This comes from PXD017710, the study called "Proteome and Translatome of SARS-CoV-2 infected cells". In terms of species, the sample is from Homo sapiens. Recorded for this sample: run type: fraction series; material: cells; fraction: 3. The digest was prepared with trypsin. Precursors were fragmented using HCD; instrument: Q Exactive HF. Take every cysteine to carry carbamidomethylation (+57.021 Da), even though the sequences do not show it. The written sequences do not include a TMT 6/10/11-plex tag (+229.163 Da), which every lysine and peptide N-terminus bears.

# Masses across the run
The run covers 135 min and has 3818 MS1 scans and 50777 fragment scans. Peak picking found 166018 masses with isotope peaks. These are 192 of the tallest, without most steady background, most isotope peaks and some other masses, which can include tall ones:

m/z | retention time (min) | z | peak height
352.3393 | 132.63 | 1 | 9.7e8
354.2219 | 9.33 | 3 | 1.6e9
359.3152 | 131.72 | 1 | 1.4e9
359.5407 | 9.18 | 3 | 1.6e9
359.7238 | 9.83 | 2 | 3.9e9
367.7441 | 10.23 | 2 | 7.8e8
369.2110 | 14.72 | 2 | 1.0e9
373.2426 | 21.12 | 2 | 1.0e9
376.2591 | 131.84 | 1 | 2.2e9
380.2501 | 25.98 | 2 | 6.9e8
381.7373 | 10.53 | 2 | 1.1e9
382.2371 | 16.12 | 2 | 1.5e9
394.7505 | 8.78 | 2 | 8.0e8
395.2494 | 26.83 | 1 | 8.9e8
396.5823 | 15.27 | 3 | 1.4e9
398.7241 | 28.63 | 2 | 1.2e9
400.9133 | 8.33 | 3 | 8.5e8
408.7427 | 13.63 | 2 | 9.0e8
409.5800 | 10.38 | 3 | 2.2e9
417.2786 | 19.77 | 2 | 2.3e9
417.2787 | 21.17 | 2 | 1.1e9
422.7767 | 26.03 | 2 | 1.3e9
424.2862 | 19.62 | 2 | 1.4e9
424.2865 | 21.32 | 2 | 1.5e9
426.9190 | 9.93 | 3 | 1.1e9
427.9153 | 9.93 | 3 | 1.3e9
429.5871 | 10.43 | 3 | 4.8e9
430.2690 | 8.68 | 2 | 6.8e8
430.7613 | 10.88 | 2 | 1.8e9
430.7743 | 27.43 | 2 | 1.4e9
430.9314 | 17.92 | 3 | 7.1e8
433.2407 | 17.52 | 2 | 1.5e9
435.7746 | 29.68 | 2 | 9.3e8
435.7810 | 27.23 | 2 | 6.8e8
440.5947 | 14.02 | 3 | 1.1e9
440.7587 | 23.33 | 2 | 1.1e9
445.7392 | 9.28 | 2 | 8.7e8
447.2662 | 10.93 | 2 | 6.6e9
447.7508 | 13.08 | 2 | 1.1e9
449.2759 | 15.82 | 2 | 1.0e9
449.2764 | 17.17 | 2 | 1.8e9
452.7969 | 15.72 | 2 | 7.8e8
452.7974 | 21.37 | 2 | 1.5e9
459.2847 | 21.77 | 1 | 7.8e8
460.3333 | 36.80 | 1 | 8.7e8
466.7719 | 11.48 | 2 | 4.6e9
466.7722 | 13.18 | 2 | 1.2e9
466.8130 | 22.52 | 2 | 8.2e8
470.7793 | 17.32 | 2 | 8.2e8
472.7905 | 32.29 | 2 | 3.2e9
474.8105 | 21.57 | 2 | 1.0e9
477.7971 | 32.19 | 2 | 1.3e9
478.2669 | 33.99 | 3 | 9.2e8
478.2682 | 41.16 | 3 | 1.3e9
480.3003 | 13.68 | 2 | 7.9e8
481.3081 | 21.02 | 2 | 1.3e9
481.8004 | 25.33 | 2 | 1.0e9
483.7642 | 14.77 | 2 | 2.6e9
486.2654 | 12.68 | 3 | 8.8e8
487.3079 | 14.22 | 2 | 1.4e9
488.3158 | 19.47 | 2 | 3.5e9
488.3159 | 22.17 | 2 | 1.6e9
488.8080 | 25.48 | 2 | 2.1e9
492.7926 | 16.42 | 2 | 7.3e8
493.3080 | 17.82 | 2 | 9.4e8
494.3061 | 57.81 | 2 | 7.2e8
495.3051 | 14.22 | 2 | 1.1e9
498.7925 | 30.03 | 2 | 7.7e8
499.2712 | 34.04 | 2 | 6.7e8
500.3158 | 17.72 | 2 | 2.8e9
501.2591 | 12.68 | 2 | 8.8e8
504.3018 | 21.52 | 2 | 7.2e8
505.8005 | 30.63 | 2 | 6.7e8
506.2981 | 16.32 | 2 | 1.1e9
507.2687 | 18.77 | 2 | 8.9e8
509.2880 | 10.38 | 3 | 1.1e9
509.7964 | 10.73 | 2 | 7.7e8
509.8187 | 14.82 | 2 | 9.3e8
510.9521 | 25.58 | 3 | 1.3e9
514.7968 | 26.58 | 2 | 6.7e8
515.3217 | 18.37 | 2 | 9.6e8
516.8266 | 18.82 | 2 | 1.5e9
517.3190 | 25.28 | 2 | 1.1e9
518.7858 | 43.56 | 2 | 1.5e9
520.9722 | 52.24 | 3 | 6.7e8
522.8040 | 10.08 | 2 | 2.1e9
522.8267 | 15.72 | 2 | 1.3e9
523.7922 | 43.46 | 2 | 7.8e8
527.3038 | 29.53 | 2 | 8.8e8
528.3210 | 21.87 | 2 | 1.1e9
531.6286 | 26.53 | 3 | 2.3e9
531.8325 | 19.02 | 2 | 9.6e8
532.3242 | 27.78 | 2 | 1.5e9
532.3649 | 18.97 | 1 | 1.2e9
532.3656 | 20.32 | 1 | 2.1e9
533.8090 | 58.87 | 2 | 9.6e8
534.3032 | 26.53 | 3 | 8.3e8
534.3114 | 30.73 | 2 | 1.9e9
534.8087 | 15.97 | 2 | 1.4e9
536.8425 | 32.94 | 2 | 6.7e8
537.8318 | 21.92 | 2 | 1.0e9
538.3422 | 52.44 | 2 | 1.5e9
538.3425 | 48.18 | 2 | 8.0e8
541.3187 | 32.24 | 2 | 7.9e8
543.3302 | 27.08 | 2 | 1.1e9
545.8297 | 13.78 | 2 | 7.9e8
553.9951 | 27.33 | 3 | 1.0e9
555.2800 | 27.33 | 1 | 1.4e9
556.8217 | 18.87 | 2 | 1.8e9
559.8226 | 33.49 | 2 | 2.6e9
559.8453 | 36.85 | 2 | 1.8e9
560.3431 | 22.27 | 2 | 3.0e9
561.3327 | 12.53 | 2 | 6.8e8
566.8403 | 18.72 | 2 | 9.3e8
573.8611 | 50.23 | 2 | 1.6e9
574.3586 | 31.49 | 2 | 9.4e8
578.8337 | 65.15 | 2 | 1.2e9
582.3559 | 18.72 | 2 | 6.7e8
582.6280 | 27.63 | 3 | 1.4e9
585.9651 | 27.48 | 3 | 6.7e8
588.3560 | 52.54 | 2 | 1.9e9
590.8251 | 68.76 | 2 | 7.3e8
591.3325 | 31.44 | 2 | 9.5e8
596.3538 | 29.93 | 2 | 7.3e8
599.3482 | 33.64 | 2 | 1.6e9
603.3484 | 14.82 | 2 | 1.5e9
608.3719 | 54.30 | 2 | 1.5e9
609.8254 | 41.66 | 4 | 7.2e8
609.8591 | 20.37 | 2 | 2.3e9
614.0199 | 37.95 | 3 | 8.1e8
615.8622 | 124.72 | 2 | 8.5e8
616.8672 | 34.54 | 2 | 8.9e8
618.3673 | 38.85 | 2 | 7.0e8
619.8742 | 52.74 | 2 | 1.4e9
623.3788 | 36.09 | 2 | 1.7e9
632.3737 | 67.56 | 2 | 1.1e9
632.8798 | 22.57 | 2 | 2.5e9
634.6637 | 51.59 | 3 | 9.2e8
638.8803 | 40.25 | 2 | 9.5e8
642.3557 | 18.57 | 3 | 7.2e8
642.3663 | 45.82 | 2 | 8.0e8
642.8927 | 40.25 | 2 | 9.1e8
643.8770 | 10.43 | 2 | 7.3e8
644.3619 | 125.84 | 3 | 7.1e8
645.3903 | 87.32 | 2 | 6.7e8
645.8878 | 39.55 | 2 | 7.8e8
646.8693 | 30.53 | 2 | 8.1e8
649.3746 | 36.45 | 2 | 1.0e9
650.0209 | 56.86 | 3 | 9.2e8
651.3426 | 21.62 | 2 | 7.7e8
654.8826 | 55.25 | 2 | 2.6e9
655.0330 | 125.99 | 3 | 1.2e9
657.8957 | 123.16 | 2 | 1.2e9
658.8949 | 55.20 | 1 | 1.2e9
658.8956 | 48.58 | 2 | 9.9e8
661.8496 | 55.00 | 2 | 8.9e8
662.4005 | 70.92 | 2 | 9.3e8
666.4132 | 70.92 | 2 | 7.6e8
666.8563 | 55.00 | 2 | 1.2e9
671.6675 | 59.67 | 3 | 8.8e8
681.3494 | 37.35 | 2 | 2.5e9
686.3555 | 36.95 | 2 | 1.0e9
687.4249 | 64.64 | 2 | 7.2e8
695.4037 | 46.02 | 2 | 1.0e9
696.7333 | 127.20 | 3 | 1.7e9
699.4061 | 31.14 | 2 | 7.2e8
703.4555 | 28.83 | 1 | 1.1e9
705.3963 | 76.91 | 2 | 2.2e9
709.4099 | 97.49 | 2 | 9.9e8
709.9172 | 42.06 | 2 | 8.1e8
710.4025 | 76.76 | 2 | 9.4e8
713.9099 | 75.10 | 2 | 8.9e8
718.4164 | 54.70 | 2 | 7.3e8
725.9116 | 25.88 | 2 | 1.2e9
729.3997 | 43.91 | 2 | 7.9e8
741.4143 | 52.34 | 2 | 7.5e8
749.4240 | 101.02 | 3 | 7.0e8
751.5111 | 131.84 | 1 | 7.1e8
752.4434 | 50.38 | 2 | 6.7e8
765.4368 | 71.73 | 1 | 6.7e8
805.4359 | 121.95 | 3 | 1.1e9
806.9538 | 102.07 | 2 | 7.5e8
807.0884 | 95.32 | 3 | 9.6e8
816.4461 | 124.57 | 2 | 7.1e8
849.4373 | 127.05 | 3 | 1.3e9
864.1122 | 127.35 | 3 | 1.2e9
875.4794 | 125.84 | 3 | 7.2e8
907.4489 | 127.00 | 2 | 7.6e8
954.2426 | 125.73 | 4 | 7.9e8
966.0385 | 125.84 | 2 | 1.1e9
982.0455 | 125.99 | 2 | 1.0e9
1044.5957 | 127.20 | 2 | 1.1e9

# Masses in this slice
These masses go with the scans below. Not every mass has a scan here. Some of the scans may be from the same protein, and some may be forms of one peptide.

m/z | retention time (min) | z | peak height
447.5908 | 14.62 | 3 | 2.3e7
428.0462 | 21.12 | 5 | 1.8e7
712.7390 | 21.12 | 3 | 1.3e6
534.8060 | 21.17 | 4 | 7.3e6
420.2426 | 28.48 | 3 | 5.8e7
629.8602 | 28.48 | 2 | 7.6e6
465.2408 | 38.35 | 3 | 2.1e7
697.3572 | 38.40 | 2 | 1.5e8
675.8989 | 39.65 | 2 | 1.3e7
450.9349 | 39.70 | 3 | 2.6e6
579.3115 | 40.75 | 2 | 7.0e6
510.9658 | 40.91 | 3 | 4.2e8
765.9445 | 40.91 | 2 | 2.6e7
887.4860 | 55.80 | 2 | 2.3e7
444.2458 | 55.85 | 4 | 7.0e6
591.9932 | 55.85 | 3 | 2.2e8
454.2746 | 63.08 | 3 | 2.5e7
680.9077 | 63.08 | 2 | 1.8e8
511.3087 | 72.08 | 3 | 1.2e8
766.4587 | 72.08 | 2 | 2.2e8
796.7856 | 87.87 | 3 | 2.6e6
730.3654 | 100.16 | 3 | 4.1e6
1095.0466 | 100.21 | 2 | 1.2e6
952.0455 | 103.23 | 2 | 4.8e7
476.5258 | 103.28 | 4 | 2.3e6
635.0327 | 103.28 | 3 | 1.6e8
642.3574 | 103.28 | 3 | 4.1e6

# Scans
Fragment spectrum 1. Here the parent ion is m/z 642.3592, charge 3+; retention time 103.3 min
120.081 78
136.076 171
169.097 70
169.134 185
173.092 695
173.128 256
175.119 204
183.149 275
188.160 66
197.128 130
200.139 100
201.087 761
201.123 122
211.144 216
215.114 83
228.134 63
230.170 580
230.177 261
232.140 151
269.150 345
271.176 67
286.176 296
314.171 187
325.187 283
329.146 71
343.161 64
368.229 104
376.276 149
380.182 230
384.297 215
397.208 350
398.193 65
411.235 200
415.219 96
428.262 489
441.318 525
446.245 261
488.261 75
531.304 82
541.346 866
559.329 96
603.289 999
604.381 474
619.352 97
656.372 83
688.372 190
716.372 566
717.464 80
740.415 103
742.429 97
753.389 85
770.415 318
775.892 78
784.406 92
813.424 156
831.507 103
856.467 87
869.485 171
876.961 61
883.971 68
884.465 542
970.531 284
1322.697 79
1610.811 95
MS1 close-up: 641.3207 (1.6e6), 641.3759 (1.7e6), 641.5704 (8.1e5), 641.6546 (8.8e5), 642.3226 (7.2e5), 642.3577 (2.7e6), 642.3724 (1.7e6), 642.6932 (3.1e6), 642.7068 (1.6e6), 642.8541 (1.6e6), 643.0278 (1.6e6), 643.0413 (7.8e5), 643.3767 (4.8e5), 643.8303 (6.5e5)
Candidates: no confident match

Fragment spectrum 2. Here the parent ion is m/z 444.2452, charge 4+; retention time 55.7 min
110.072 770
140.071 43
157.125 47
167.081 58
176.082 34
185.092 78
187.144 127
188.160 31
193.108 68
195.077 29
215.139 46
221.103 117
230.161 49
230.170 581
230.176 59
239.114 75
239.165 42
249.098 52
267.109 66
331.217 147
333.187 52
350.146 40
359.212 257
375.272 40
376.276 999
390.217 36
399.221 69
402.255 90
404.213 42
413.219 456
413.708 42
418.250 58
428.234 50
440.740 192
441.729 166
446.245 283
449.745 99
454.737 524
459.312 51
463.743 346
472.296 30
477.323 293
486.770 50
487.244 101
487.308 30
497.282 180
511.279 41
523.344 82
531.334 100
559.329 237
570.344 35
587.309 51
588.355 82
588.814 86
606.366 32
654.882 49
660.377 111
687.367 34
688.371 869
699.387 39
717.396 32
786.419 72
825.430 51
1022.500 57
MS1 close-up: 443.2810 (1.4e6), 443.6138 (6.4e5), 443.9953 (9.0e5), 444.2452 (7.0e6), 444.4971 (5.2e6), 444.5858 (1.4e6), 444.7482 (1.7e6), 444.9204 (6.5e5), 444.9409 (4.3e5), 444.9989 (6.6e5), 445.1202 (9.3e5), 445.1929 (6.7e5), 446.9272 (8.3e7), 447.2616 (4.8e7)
Candidates: {"ESLEHTLEETK": "99%"}
Protein: Keratin, type I cytoskeletal 20 (KRT20, P35900) (or a close relative)
Annotation: 376.276 [y1]; 688.371 [b4]; 110.072 [Imm-H]; 230.170 [tag ion]; 454.737 [b6-H2O(2+)]; 413.219 [b5(2+)]; 463.743 [b6(2+)]; 477.323 [y2]; 446.245 [b2]; 359.212 [b1]; 559.329 [b3]; 331.217 [a1]; 187.144 [internal TL-CO]; 221.103 [internal HT-H2O]; 660.377 [a4]; 531.334 [a3]; 588.355 [y3-H2O]; 239.114 [internal HT]; 267.109 [internal EH]; 418.250 [a2]; 249.098 [internal EH-H2O]; 825.430 [b5]; 459.312 [y2-H2O]; 428.234 [b2-H2O]; 230.161 [y2-H2O(2+)]; 215.139 [internal TL]; 404.213 [b5-H2O(2+)]; 239.165 [y2(2+)]; 511.279 [b7-H2O(2+)]; 606.366 [y3]; 717.396 [y4-H2O]

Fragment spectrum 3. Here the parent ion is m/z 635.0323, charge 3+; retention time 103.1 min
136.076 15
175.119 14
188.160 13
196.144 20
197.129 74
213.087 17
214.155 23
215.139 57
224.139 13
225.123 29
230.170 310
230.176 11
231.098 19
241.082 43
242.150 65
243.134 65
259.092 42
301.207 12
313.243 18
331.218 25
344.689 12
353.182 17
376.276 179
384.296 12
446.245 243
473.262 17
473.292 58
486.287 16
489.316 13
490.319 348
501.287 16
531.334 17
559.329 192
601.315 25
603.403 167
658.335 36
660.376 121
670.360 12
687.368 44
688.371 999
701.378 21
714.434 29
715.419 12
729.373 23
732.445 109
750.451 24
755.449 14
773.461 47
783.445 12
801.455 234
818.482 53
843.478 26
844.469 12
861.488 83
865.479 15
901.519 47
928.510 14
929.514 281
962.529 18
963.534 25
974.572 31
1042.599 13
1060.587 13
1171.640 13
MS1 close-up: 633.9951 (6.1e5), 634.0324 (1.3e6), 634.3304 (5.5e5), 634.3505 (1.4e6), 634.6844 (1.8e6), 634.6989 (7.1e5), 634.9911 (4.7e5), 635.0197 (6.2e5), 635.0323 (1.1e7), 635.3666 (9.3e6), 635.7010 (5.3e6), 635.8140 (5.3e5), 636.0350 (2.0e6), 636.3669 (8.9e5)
Candidates: {"TDLEIQIEELNK": "99%"}
Protein: Keratin, type I cytoskeletal 20 (KRT20, P35900) (or a close relative)
Annotation: 688.371 [b4]; 490.319 [y2]; 230.170 [tag ion]; 929.514 [b6]; 446.245 [b2]; 801.455 [b5]; 559.329 [b3]; 376.276 [y1]; 603.403 [y3]; 660.376 [a4]; 732.445 [y4]; 861.488 [y5]; 243.134 [internal LE]; 242.150 [internal IQ]; 473.292 [y2-NH3]; 215.139 [internal LE-CO]; 773.461 [a5]; 901.519 [a6]; 241.082 [internal EE-H2O]; 259.092 [internal EE]; 974.572 [y6]; 714.434 [y4-H2O]; 225.123 [internal LE-H2O]; 843.478 [y5-H2O]; 331.218 [b1]; 214.155 [internal IQ-CO]; 231.098 [internal EE-CO]; 531.334 [a3]; 1171.640 [b8]; 1042.599 [b7]; 844.469 [y5-NH3]; 715.419 [y4-NH3]; 783.445 [b5-H2O]; 670.360 [b4-H2O]

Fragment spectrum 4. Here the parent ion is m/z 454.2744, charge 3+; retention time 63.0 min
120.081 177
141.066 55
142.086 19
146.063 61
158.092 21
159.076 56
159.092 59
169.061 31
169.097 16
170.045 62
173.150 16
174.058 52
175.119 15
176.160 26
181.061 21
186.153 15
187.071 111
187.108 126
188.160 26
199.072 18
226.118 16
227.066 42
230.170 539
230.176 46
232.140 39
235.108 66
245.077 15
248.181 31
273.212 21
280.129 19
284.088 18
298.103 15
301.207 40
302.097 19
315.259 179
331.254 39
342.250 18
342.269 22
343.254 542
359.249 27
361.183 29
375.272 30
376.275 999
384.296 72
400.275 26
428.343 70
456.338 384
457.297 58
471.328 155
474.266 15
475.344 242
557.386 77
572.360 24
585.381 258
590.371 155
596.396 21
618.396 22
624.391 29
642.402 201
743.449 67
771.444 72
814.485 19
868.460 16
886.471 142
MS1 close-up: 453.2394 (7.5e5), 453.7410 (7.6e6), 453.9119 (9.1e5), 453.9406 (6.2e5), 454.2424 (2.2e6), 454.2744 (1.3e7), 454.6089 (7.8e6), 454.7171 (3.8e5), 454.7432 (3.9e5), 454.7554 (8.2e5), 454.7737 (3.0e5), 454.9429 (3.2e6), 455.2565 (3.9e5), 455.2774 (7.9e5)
Candidates: {"LLEGEDVK": "99%"}
Protein: Keratin, type I cytoskeletal 20 (KRT20, P35900) (or a close relative)
Annotation: 376.275 [y1]; 343.254 [b1]; 230.170 [tag ion]; 456.338 [b2]; 585.381 [b3]; 475.344 [y2]; 642.402 [b4]; 315.259 [a1]; 590.371 [y3]; 886.471 [b6]; 187.071 [internal EG]; 557.386 [a3]; 771.444 [b5]; 428.343 [a2]; 743.449 [a5]; 159.076 [internal EG-CO]; 227.066 [internal ED-H2O]; 169.061 [internal EG-H2O]; 624.391 [b4-H2O]; 359.249 [y1-NH3]; 572.360 [y3-H2O]; 302.097 [internal GED]; 284.088 [internal GED-H2O]; 868.460 [b6-H2O]; 245.077 [internal ED]

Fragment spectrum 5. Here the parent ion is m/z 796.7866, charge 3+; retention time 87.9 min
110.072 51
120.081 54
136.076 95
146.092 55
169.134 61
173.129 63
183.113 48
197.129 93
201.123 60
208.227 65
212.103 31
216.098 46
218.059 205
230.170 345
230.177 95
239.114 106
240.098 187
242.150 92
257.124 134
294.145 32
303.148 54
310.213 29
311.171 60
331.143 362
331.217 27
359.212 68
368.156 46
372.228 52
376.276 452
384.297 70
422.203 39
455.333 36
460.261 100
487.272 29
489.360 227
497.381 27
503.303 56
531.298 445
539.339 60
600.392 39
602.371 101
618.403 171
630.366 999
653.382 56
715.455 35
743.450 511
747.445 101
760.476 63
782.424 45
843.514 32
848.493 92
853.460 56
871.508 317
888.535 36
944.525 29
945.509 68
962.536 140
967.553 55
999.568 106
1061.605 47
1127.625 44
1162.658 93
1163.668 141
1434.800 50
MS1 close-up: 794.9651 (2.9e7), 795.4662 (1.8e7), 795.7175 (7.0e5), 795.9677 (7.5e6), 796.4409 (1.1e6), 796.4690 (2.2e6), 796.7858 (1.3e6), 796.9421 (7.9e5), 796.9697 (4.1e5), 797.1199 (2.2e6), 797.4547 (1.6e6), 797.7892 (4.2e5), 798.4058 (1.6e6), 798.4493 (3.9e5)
Candidates: {"Q(+0.98)TAVLQQQVTVNTEELK": "99%"}
Protein: Keratin, type I cytoskeletal 20 (KRT20, P35900) (or a close relative)
Annotation: 630.366 [b4]; 743.450 [b5]; 376.276 [y1]; 531.298 [b3]; 230.170 [tag ion]; 871.508 [b6]; 489.360 [y2]; 618.403 [y3]; 962.536 [y6]; 257.124 [internal QQ]; 999.568 [b7]; 602.371 [a4]; 747.445 [y4]; 460.261 [b2]; 1162.658 [y8]; 848.493 [y5]; 242.150 [internal LQ]; 945.509 [y6-NH3]; 359.212 [b1]; 173.129 [internal VT-CO]; 201.123 [internal VT]; 503.303 [a3]; 183.113 [internal VT-H2O]; 1061.605 [y7]; 216.098 [internal NT]; 1127.625 [b8]; 600.392 [y3-H2O]; 715.455 [a5]; 843.514 [a6]; 944.525 [y6-H2O]; 331.217 [a1]

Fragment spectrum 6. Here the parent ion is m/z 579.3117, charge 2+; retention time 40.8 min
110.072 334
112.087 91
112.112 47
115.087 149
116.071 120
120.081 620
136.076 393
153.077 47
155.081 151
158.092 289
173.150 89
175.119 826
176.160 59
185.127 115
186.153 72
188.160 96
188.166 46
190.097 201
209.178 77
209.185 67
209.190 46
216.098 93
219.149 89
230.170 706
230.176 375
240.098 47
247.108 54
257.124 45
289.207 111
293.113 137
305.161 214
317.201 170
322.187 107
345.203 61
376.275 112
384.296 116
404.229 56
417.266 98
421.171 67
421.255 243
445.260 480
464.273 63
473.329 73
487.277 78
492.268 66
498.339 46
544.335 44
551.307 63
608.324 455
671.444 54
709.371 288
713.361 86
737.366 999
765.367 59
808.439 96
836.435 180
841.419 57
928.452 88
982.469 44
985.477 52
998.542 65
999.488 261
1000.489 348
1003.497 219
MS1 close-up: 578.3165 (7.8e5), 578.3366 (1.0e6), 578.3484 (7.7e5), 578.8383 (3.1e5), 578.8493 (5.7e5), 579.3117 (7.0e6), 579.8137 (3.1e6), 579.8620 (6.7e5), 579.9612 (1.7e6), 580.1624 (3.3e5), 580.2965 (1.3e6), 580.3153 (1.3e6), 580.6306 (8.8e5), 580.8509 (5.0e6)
Candidates: {"SQYEVFR": "99%"}
Protein: AP-1 complex-associated regulatory protein (AP1AR, Q63HQ0)
Annotation: 737.366 [b4]; 175.119 [y1]; 230.170 [tag ion]; 120.081 [Imm-F]; 445.260 [b2]; 608.324 [b3]; 136.076 [Imm-Y]; 158.092 [y1-NH3]; 709.371 [a4]; 421.255 [y3]; 305.161 [y2-NH3]; 836.435 [b5]; 317.201 [b1]; 293.113 [internal YE]; 289.207 [a1]; 322.187 [y2]; 417.266 [a2]; 808.439 [a5]; 112.087 [Imm-R-NH3]; 713.361 [y5]; 421.171 [internal QYE]; 841.419 [y6]; 404.229 [y3-NH3]

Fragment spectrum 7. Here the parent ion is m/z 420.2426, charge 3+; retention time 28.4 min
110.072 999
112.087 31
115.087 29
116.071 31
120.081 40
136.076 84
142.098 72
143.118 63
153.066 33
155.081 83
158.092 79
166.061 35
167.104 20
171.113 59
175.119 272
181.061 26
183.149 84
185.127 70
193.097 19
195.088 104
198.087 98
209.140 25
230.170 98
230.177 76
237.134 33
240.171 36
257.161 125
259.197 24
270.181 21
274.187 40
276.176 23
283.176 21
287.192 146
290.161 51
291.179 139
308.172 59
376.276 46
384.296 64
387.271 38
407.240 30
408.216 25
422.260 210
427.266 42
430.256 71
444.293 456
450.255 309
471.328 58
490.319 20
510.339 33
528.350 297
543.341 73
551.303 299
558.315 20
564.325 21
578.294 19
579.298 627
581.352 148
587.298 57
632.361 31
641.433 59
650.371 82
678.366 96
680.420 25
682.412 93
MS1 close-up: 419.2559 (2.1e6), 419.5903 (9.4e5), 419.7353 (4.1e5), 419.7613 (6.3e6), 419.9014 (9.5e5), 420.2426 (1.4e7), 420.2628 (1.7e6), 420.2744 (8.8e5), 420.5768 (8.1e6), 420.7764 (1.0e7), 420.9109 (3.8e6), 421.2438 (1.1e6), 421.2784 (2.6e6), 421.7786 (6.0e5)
Candidates: {"GYEVHGIVR": "99%"}
Protein: GDP-mannose 4,6 dehydratase (GMDS, O60547)
Annotation: 110.072 [Imm-H]; 579.298 [b3]; 444.293 [y4]; 450.255 [b2]; 551.303 [a3]; 175.119 [y1]; 422.260 [a2]; 581.352 [y5]; 287.192 [b1]; 291.179 [y5(2+)]; 257.161 [y2-NH3]; 195.088 [internal HG]; 230.170 [tag ion]; 678.366 [b4]; 136.076 [Imm-Y]; 650.371 [a4]; 158.092 [y1-NH3]; 143.118 [internal GI-CO]; 171.113 [internal GI]; 308.172 [internal HGI]; 427.266 [y4-NH3]; 274.187 [y2]; 387.271 [y3]; 237.134 [internal VH]; 112.087 [Imm-R-NH3]; 407.240 [internal VHGI]; 209.140 [internal VH-CO]; 680.420 [y6]; 408.216 [b5(2+)]; 259.197 [a1]; 564.325 [y5-NH3]; 270.181 [internal GIV]

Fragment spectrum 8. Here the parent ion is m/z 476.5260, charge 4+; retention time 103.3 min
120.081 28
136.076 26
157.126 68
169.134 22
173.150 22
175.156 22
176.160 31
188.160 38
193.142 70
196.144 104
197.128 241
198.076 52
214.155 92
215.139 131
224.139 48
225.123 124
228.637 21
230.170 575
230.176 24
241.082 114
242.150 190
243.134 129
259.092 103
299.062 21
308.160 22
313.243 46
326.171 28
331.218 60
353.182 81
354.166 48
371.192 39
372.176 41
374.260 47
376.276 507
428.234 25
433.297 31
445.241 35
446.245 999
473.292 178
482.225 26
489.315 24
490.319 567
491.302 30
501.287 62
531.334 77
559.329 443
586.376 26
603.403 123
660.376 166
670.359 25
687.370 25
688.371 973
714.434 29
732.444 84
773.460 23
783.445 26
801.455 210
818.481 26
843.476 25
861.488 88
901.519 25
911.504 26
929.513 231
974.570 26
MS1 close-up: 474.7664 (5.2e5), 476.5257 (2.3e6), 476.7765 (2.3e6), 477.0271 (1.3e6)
The same neutral mass as scan 3, in a different charge state and at about the same time. Recurring here: scan 3's b5, b6, y1, y2, y3, y4, y5 and y6.
Candidates: {"TDLEIQIEELNK": "99%"}
Protein: Keratin, type I cytoskeletal 20 (KRT20, P35900) (or a close relative)
Annotation: 446.245 [b2]; 688.371 [b4]; 230.170 [tag ion]; 490.319 [y2]; 376.276 [y1]; 559.329 [b3]; 929.513 [b6]; 801.455 [b5]; 242.150 [internal IQ]; 473.292 [y2-NH3]; 660.376 [a4]; 215.139 [internal LE-CO]; 243.134 [internal LE]; 225.123 [internal LE-H2O]; 603.403 [y3]; 241.082 [internal EE-H2O]; 259.092 [internal EE]; 214.155 [internal IQ-CO]; 861.488 [y5]; 732.444 [y4]; 353.182 [internal EIQ-H2O]; 531.334 [a3]; 331.218 [b1]; 354.166 [internal IEE-H2O]; 372.176 [internal IEE]; 371.192 [internal EIQ]; 714.434 [y4-H2O]; 586.376 [y3-NH3]; 974.570 [y6]; 783.445 [b5-H2O]; 911.504 [b6-H2O]; 901.519 [a6]; 670.359 [b4-H2O]; 428.234 [b2-H2O]; 843.476 [y5-H2O]; 773.460 [a5]

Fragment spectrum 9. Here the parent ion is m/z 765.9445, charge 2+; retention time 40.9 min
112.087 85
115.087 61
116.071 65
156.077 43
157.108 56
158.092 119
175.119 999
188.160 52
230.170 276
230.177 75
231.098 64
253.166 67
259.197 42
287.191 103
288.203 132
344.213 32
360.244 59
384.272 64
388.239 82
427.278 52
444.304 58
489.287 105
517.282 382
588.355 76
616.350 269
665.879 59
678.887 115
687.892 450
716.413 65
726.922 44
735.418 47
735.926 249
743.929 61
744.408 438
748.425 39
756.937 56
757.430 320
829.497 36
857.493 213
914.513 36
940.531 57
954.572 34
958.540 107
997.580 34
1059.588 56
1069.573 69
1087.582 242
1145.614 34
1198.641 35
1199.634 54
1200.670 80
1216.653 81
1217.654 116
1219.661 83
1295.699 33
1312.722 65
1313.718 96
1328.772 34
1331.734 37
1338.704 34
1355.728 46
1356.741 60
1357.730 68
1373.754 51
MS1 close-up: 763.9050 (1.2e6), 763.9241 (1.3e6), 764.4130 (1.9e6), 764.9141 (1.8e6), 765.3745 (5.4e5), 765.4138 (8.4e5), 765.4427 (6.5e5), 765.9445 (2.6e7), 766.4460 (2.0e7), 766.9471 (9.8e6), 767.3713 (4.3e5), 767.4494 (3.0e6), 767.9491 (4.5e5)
Candidates: {"GTEVQLTELRR": "99%"}
Protein: Keratin, type I cytoskeletal 20 (KRT20, P35900) (or a close relative)
Annotation: 175.119 [y1]; 744.408 [b5]; 517.282 [b3]; 757.430 [precursor-NH3(2+)]; 230.170 [tag ion]; 616.350 [b4]; 1087.582 [b8]; 857.493 [b6]; 158.092 [y1-NH3]; 678.887 [b10(2+)]; 958.540 [b7]; 489.287 [a3]; 287.191 [b1]; 112.087 [Imm-R-NH3]; 388.239 [b2]; 1200.670 [b9]; 588.355 [a4]; 1069.573 [b8-H2O]; 716.413 [a5]; 231.098 [internal TE]; 360.244 [a2]; 444.304 [y3]; 940.531 [b7-H2O]; 1059.588 [a8]; 157.108 [y1-H2O]; 756.937 [precursor-H2O(2+)]; 427.278 [y3-NH3]; 259.197 [a1]; 829.497 [a6]; 997.580 [y8-NH3]

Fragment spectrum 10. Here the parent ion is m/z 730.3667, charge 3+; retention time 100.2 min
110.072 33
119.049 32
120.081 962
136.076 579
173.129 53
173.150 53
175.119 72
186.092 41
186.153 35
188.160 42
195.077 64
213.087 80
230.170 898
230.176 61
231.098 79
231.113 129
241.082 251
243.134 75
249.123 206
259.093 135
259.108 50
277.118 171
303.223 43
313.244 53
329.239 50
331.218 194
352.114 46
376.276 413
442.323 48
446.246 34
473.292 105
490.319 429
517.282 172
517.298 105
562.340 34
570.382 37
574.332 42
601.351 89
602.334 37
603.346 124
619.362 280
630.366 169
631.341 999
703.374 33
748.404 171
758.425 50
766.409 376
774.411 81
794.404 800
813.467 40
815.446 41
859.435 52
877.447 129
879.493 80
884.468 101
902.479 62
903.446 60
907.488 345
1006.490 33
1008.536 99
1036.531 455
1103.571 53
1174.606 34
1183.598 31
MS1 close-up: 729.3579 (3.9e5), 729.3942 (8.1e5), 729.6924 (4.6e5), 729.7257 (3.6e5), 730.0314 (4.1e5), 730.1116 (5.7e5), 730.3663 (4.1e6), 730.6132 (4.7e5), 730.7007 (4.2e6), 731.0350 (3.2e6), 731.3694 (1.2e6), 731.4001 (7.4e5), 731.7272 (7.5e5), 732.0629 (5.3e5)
Candidates: {"TWNYLEFEEEENK": "99%"}
Protein: Glomulin (GLMN, Q92990)
Annotation: 631.341 [b3]; 120.081 [Imm-F]; 230.170 [tag ion]; 794.404 [b4]; 136.076 [Imm-Y]; 1036.531 [b6]; 490.319 [y2]; 376.276 [y1]; 766.409 [a4]; 907.488 [b5]; 619.362 [y3]; 241.082 [internal EE-H2O]; 249.123 [internal EF-CO]; 331.218 [b1]; 748.404 [y4]; 277.118 [internal EF]; 259.093 [internal EE]; 877.447 [y5]; 603.346 [a3]; 473.292 [y2-NH3]; 517.298 [b2]; 1008.536 [a6]; 601.351 [y3-H2O]; 879.493 [a5]; 231.098 [internal EE-CO]; 243.134 [internal LE]; 859.435 [y5-H2O]; 259.108 [internal EF-H2O]; 303.223 [a1]; 602.334 [y3-NH3]; 1006.490 [y6]; 1183.598 [b7]

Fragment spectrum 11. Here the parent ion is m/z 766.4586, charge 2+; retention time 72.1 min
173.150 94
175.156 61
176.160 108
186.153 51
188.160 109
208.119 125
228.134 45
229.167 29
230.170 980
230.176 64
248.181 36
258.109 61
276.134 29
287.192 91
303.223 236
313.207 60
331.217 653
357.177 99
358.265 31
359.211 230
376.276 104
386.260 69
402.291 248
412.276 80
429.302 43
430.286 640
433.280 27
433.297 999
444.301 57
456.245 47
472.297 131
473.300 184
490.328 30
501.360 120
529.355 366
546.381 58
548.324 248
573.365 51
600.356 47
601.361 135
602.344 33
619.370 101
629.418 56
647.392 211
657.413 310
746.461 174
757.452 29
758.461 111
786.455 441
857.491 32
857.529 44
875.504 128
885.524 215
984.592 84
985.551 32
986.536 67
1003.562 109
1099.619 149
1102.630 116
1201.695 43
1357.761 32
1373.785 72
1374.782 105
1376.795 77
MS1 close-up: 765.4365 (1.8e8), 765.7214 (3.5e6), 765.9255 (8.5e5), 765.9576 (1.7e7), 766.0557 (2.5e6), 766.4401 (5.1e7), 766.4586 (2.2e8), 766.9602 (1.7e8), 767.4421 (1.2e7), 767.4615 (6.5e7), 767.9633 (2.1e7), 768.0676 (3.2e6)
Candidates: {"TVVQEVVDGK": "99%"}
Protein: Keratin, type I cytoskeletal 20 (KRT20, P35900) (or a close relative)
Annotation: 433.297 [y2]; 230.170 [tag ion]; 331.217 [b1]; 430.286 [b2]; 786.455 [b5]; 529.355 [b3]; 657.413 [b4]; 402.291 [a2]; 548.324 [y3]; 303.223 [a1]; 885.524 [b6]; 647.392 [y4]; 746.461 [y5]; 1099.619 [b8]; 875.504 [y6]; 501.360 [a3]; 1102.630 [y8]; 758.461 [a5]; 1003.562 [y7]; 376.276 [y1]; 357.177 [internal VQE]; 984.592 [b7]; 412.276 [b2-H2O]; 986.536 [y7-NH3]; 258.109 [internal QE]; 629.418 [a4]; 456.245 [internal VVQE]; 228.134 [internal VQ]; 857.529 [a6]; 1201.695 [y9]; 857.491 [y6-H2O]; 985.551 [y7-H2O]; 358.265 [y1-H2O]; 757.452 [precursor-H2O(2+)]

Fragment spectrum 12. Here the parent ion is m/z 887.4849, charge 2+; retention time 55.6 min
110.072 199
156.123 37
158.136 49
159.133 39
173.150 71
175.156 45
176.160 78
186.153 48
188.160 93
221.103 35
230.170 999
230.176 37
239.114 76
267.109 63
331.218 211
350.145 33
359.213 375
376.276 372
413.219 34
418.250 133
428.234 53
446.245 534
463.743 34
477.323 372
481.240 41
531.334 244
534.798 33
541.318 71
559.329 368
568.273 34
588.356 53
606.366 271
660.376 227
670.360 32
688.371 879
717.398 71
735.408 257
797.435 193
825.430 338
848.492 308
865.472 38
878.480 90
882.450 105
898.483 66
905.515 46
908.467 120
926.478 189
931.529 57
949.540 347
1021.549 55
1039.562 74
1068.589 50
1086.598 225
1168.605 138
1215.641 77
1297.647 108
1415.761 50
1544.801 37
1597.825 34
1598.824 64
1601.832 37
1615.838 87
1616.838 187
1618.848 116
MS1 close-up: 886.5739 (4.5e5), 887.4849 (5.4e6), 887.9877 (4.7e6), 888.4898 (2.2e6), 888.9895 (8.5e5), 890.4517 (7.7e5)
The same neutral mass as scan 2, in a different charge state and at about the same time. The peaks in common include that scan's b3, b4, b5, b5(2+), b6(2+), y1, y2 and y3.
Candidates: {"ESLEHTLEETK": "99%"}
Protein: Keratin, type I cytoskeletal 20 (KRT20, P35900) (or a close relative)
Annotation: 230.170 [tag ion]; 688.371 [b4]; 446.245 [b2]; 359.213 [b1]; 376.276 [y1]; 477.323 [y2]; 559.329 [b3]; 949.540 [y6]; 825.430 [b5]; 848.492 [y5]; 606.366 [y3]; 735.408 [y4]; 531.334 [a3]; 660.376 [a4]; 1086.598 [y7]; 331.218 [a1]; 110.072 [Imm-H]; 797.435 [a5]; 926.478 [b6]; 1168.605 [b8]; 418.250 [a2]; 908.467 [b6-H2O]; 1297.647 [b9]; 878.480 [precursor-H2O(2+)]; 1215.641 [y8]; 239.114 [internal HT]; 1039.562 [b7]; 717.398 [y4-H2O]; 541.318 [b3-H2O]; 898.483 [a6]; 267.109 [internal EH]; 931.529 [y6-H2O]; 1021.549 [b7-H2O]; 588.356 [y3-H2O]; 428.234 [b2-H2O]; 1415.761 [y10]; 1068.589 [y7-H2O]; 481.240 [internal LEHT]; 221.103 [internal HT-H2O]; 413.219 [b5(2+)]; 463.743 [b6(2+)]; 534.798 [y7-H2O(2+)]; 670.360 [b4-H2O]

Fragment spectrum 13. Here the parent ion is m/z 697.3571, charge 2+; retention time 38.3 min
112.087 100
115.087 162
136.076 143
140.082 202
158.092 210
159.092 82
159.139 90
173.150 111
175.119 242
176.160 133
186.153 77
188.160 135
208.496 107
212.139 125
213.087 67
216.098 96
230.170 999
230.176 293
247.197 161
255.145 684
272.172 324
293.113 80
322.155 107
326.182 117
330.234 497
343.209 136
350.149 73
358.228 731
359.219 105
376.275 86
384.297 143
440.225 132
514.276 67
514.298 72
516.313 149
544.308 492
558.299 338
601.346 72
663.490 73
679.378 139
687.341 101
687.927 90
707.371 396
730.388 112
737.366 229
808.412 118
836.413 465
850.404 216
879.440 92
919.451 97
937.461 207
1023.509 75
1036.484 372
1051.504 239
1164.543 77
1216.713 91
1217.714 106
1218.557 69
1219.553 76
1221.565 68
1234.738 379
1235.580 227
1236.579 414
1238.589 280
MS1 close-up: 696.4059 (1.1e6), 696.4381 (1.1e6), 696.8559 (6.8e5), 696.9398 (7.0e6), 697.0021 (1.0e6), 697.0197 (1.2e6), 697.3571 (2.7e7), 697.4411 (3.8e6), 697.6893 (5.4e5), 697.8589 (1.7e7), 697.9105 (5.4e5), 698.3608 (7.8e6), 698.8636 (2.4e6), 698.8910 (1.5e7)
Candidates: {"QWYETNAPR": "99%"}
Protein: Keratin, type I cytoskeletal 20 (KRT20, P35900) (or a close relative)
Annotation: 230.170 [tag ion]; 358.228 [b1]; 255.145 [y2-NH3]; 330.234 [a1]; 544.308 [b2]; 836.413 [b4]; 707.371 [b3]; 1036.484 [y8]; 558.299 [y5]; 272.172 [y2]; 175.119 [y1]; 1051.504 [b6]; 850.404 [y7]; 158.092 [y1-NH3]; 937.461 [b5]; 516.313 [a2]; 136.076 [Imm-Y]; 679.378 [a3]; 343.209 [y3]; 440.225 [y4-NH3]; 326.182 [y3-NH3]; 322.155 [internal WY-CO]; 687.341 [y6]; 112.087 [Imm-R-NH3]; 919.451 [b5-H2O]; 216.098 [internal TN]; 159.092 [Imm-W]; 293.113 [internal YE]; 1023.509 [a6]; 350.149 [internal WY]

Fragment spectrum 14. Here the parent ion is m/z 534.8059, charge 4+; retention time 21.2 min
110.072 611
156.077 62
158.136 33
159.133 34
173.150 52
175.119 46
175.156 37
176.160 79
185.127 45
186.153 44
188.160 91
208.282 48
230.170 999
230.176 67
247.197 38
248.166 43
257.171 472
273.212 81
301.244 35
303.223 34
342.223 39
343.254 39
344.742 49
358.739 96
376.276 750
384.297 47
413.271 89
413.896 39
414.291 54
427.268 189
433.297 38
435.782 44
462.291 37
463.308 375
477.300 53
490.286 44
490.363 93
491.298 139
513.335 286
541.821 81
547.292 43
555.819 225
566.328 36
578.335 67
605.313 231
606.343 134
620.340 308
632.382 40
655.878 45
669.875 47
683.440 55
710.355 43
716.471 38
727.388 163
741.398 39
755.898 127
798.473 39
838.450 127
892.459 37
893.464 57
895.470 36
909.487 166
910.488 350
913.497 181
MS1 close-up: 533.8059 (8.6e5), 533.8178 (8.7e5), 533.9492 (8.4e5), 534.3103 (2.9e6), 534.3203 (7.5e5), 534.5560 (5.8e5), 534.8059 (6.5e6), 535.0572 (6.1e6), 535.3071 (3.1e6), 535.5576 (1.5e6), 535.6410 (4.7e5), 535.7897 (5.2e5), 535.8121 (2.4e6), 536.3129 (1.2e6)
Candidates: {"KEHQEEVDGLHK": "99%"}
Protein: Keratin, type I cytoskeletal 20 (KRT20, P35900) (or a close relative)
Annotation: 230.170 [tag ion]; 376.276 [y1]; 110.072 [Imm-H]; 257.171 [y2(2+)]; 620.340 [b6(2+)]; 513.335 [y2]; 555.819 [b5(2+)]; 427.268 [b3(2+)]; 727.388 [b8(2+)]; 491.298 [b4(2+)]; 755.898 [b9(2+)]; 358.739 [b2(2+)]; 683.440 [y4]; 669.875 [b7(2+)]; 798.473 [y5]; 413.896 [b6(3+)]; 342.223 [y4(2+)]; 716.471 [b2]

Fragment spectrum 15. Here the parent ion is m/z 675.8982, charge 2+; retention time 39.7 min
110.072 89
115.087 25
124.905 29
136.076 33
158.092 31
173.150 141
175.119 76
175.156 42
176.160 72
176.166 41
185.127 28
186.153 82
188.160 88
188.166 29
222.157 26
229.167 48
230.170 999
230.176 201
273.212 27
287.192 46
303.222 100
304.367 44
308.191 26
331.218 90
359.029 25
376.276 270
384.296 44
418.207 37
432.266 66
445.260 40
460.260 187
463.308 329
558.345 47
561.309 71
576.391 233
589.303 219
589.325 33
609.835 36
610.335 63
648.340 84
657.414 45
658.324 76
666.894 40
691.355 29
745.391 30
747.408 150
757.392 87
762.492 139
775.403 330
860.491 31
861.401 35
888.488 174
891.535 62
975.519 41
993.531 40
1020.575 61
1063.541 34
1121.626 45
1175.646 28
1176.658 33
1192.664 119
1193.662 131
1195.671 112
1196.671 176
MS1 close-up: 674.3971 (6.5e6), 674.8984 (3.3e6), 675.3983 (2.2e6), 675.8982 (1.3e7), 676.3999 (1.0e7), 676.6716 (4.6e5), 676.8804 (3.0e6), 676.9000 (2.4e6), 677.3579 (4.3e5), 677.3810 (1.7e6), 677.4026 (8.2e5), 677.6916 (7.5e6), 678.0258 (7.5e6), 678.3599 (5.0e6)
Candidates: {"TEESVISK": "99%"}
Protein: Glomulin (GLMN, Q92990)
Annotation: 230.170 [tag ion]; 775.403 [b5]; 463.308 [y2]; 376.276 [y1]; 576.391 [y3]; 589.303 [b3]; 460.260 [b2]; 888.488 [b6]; 747.408 [a5]; 762.492 [y5]; 303.222 [a1]; 331.218 [b1]; 757.392 [b5-H2O]; 658.324 [b4-H2O]; 561.309 [a3]; 432.266 [a2]; 891.535 [y6]; 1020.575 [y7]; 975.519 [b7]; 666.894 [precursor-H2O(2+)]; 860.491 [a6]

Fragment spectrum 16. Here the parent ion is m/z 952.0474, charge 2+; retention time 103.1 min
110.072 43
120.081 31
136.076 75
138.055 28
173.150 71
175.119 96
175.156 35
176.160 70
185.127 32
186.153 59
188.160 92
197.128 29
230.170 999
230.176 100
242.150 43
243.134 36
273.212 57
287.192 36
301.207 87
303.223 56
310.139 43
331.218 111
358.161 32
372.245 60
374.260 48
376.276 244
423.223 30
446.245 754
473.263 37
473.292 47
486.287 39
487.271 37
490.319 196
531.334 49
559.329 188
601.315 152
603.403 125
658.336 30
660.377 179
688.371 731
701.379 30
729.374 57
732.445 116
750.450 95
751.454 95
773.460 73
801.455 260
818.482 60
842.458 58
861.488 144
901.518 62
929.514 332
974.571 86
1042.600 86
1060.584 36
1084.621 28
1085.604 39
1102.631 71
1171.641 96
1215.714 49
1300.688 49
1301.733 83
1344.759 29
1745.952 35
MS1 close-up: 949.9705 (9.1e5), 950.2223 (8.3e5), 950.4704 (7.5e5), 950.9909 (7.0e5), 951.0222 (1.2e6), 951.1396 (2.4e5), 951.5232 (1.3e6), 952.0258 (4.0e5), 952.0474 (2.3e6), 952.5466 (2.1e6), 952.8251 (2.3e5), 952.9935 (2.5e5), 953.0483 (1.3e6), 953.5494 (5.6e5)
Same neutral mass as scan 3, at another charge and at about the same time. The peaks in common include scan 3's b7, b8, y1, y2, y3, y4, y5 and y6.
Candidates: {"TDLEIQIEELNK": "99%"}
Protein: Keratin, type I cytoskeletal 20 (KRT20, P35900) (or a close relative)
Annotation: 230.170 [tag ion]; 446.245 [b2]; 688.371 [b4]; 929.514 [b6]; 801.455 [b5]; 376.276 [y1]; 490.319 [y2]; 559.329 [b3]; 660.377 [a4]; 861.488 [y5]; 603.403 [y3]; 732.445 [y4]; 331.218 [b1]; 1171.641 [b8]; 974.571 [y6]; 1042.600 [b7]; 773.460 [a5]; 1102.631 [y7]; 901.518 [a6]; 303.223 [a1]; 531.334 [a3]; 1300.688 [b9]; 1215.714 [y8]; 473.292 [y2-NH3]; 242.150 [internal IQ]; 1085.604 [y7-NH3]; 243.134 [internal LE]; 358.161 [internal DLE]; 1344.759 [y9]; 1084.621 [y7-H2O]

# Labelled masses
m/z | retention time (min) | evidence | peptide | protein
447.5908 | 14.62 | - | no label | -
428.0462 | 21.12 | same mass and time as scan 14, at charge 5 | KEHQEEVDGLHK | KRT20 (or a close relative)
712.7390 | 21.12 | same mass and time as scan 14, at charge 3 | KEHQEEVDGLHK | KRT20 (or a close relative)
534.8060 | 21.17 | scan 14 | KEHQEEVDGLHK | KRT20 (or a close relative)
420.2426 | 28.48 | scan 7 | GYEVHGIVR | GMDS
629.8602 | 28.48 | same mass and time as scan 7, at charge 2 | GYEVHGIVR | GMDS
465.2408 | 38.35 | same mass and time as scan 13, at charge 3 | QWYETNAPR | KRT20 (or a close relative)
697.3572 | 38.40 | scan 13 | QWYETNAPR | KRT20 (or a close relative)
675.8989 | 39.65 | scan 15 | TEESVISK | GLMN
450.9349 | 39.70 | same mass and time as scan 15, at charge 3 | TEESVISK | GLMN
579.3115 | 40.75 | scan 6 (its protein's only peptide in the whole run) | SQYEVFR | AP1AR (rests on one peptide)
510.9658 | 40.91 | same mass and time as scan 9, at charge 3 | GTEVQLTELRR | KRT20 (or a close relative)
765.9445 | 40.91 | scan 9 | GTEVQLTELRR | KRT20 (or a close relative)
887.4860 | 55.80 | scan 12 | ESLEHTLEETK | KRT20 (or a close relative)
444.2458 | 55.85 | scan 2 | ESLEHTLEETK | KRT20 (or a close relative)
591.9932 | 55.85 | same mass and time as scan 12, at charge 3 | ESLEHTLEETK | KRT20 (or a close relative)
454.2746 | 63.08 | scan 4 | LLEGEDVK | KRT20 (or a close relative)
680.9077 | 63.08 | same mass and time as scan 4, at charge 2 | LLEGEDVK | KRT20 (or a close relative)
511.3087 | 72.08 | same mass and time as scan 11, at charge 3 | TVVQEVVDGK | KRT20 (or a close relative)
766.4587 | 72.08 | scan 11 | TVVQEVVDGK | KRT20 (or a close relative)
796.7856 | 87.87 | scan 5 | Q(+0.98)TAVLQQQVTVNTEELK | KRT20 (or a close relative)
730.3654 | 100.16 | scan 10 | TWNYLEFEEEENK | GLMN
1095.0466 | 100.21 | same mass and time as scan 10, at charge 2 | TWNYLEFEEEENK | GLMN
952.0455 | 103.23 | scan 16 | TDLEIQIEELNK | KRT20 (or a close relative)
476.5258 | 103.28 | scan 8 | TDLEIQIEELNK | KRT20 (or a close relative)
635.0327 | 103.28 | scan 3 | TDLEIQIEELNK | KRT20 (or a close relative)
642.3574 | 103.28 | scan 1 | no label | -

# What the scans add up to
- Scans 2, 3, 4, 5, 8, 9, 11, 12, 13, 14 and 16: 8 peptides of Keratin, type I cytoskeletal 20 (KRT20, P35900). These scans cover residues 104-112, 188-199, 206-217, 264-291, 308-318, 373-380 and 402-411 of its 424 residues.
- Scans 10 and 15: 2 peptides of Glomulin (GLMN, Q92990). These scans cover residues 268-280 and 327-334 of its 594 residues.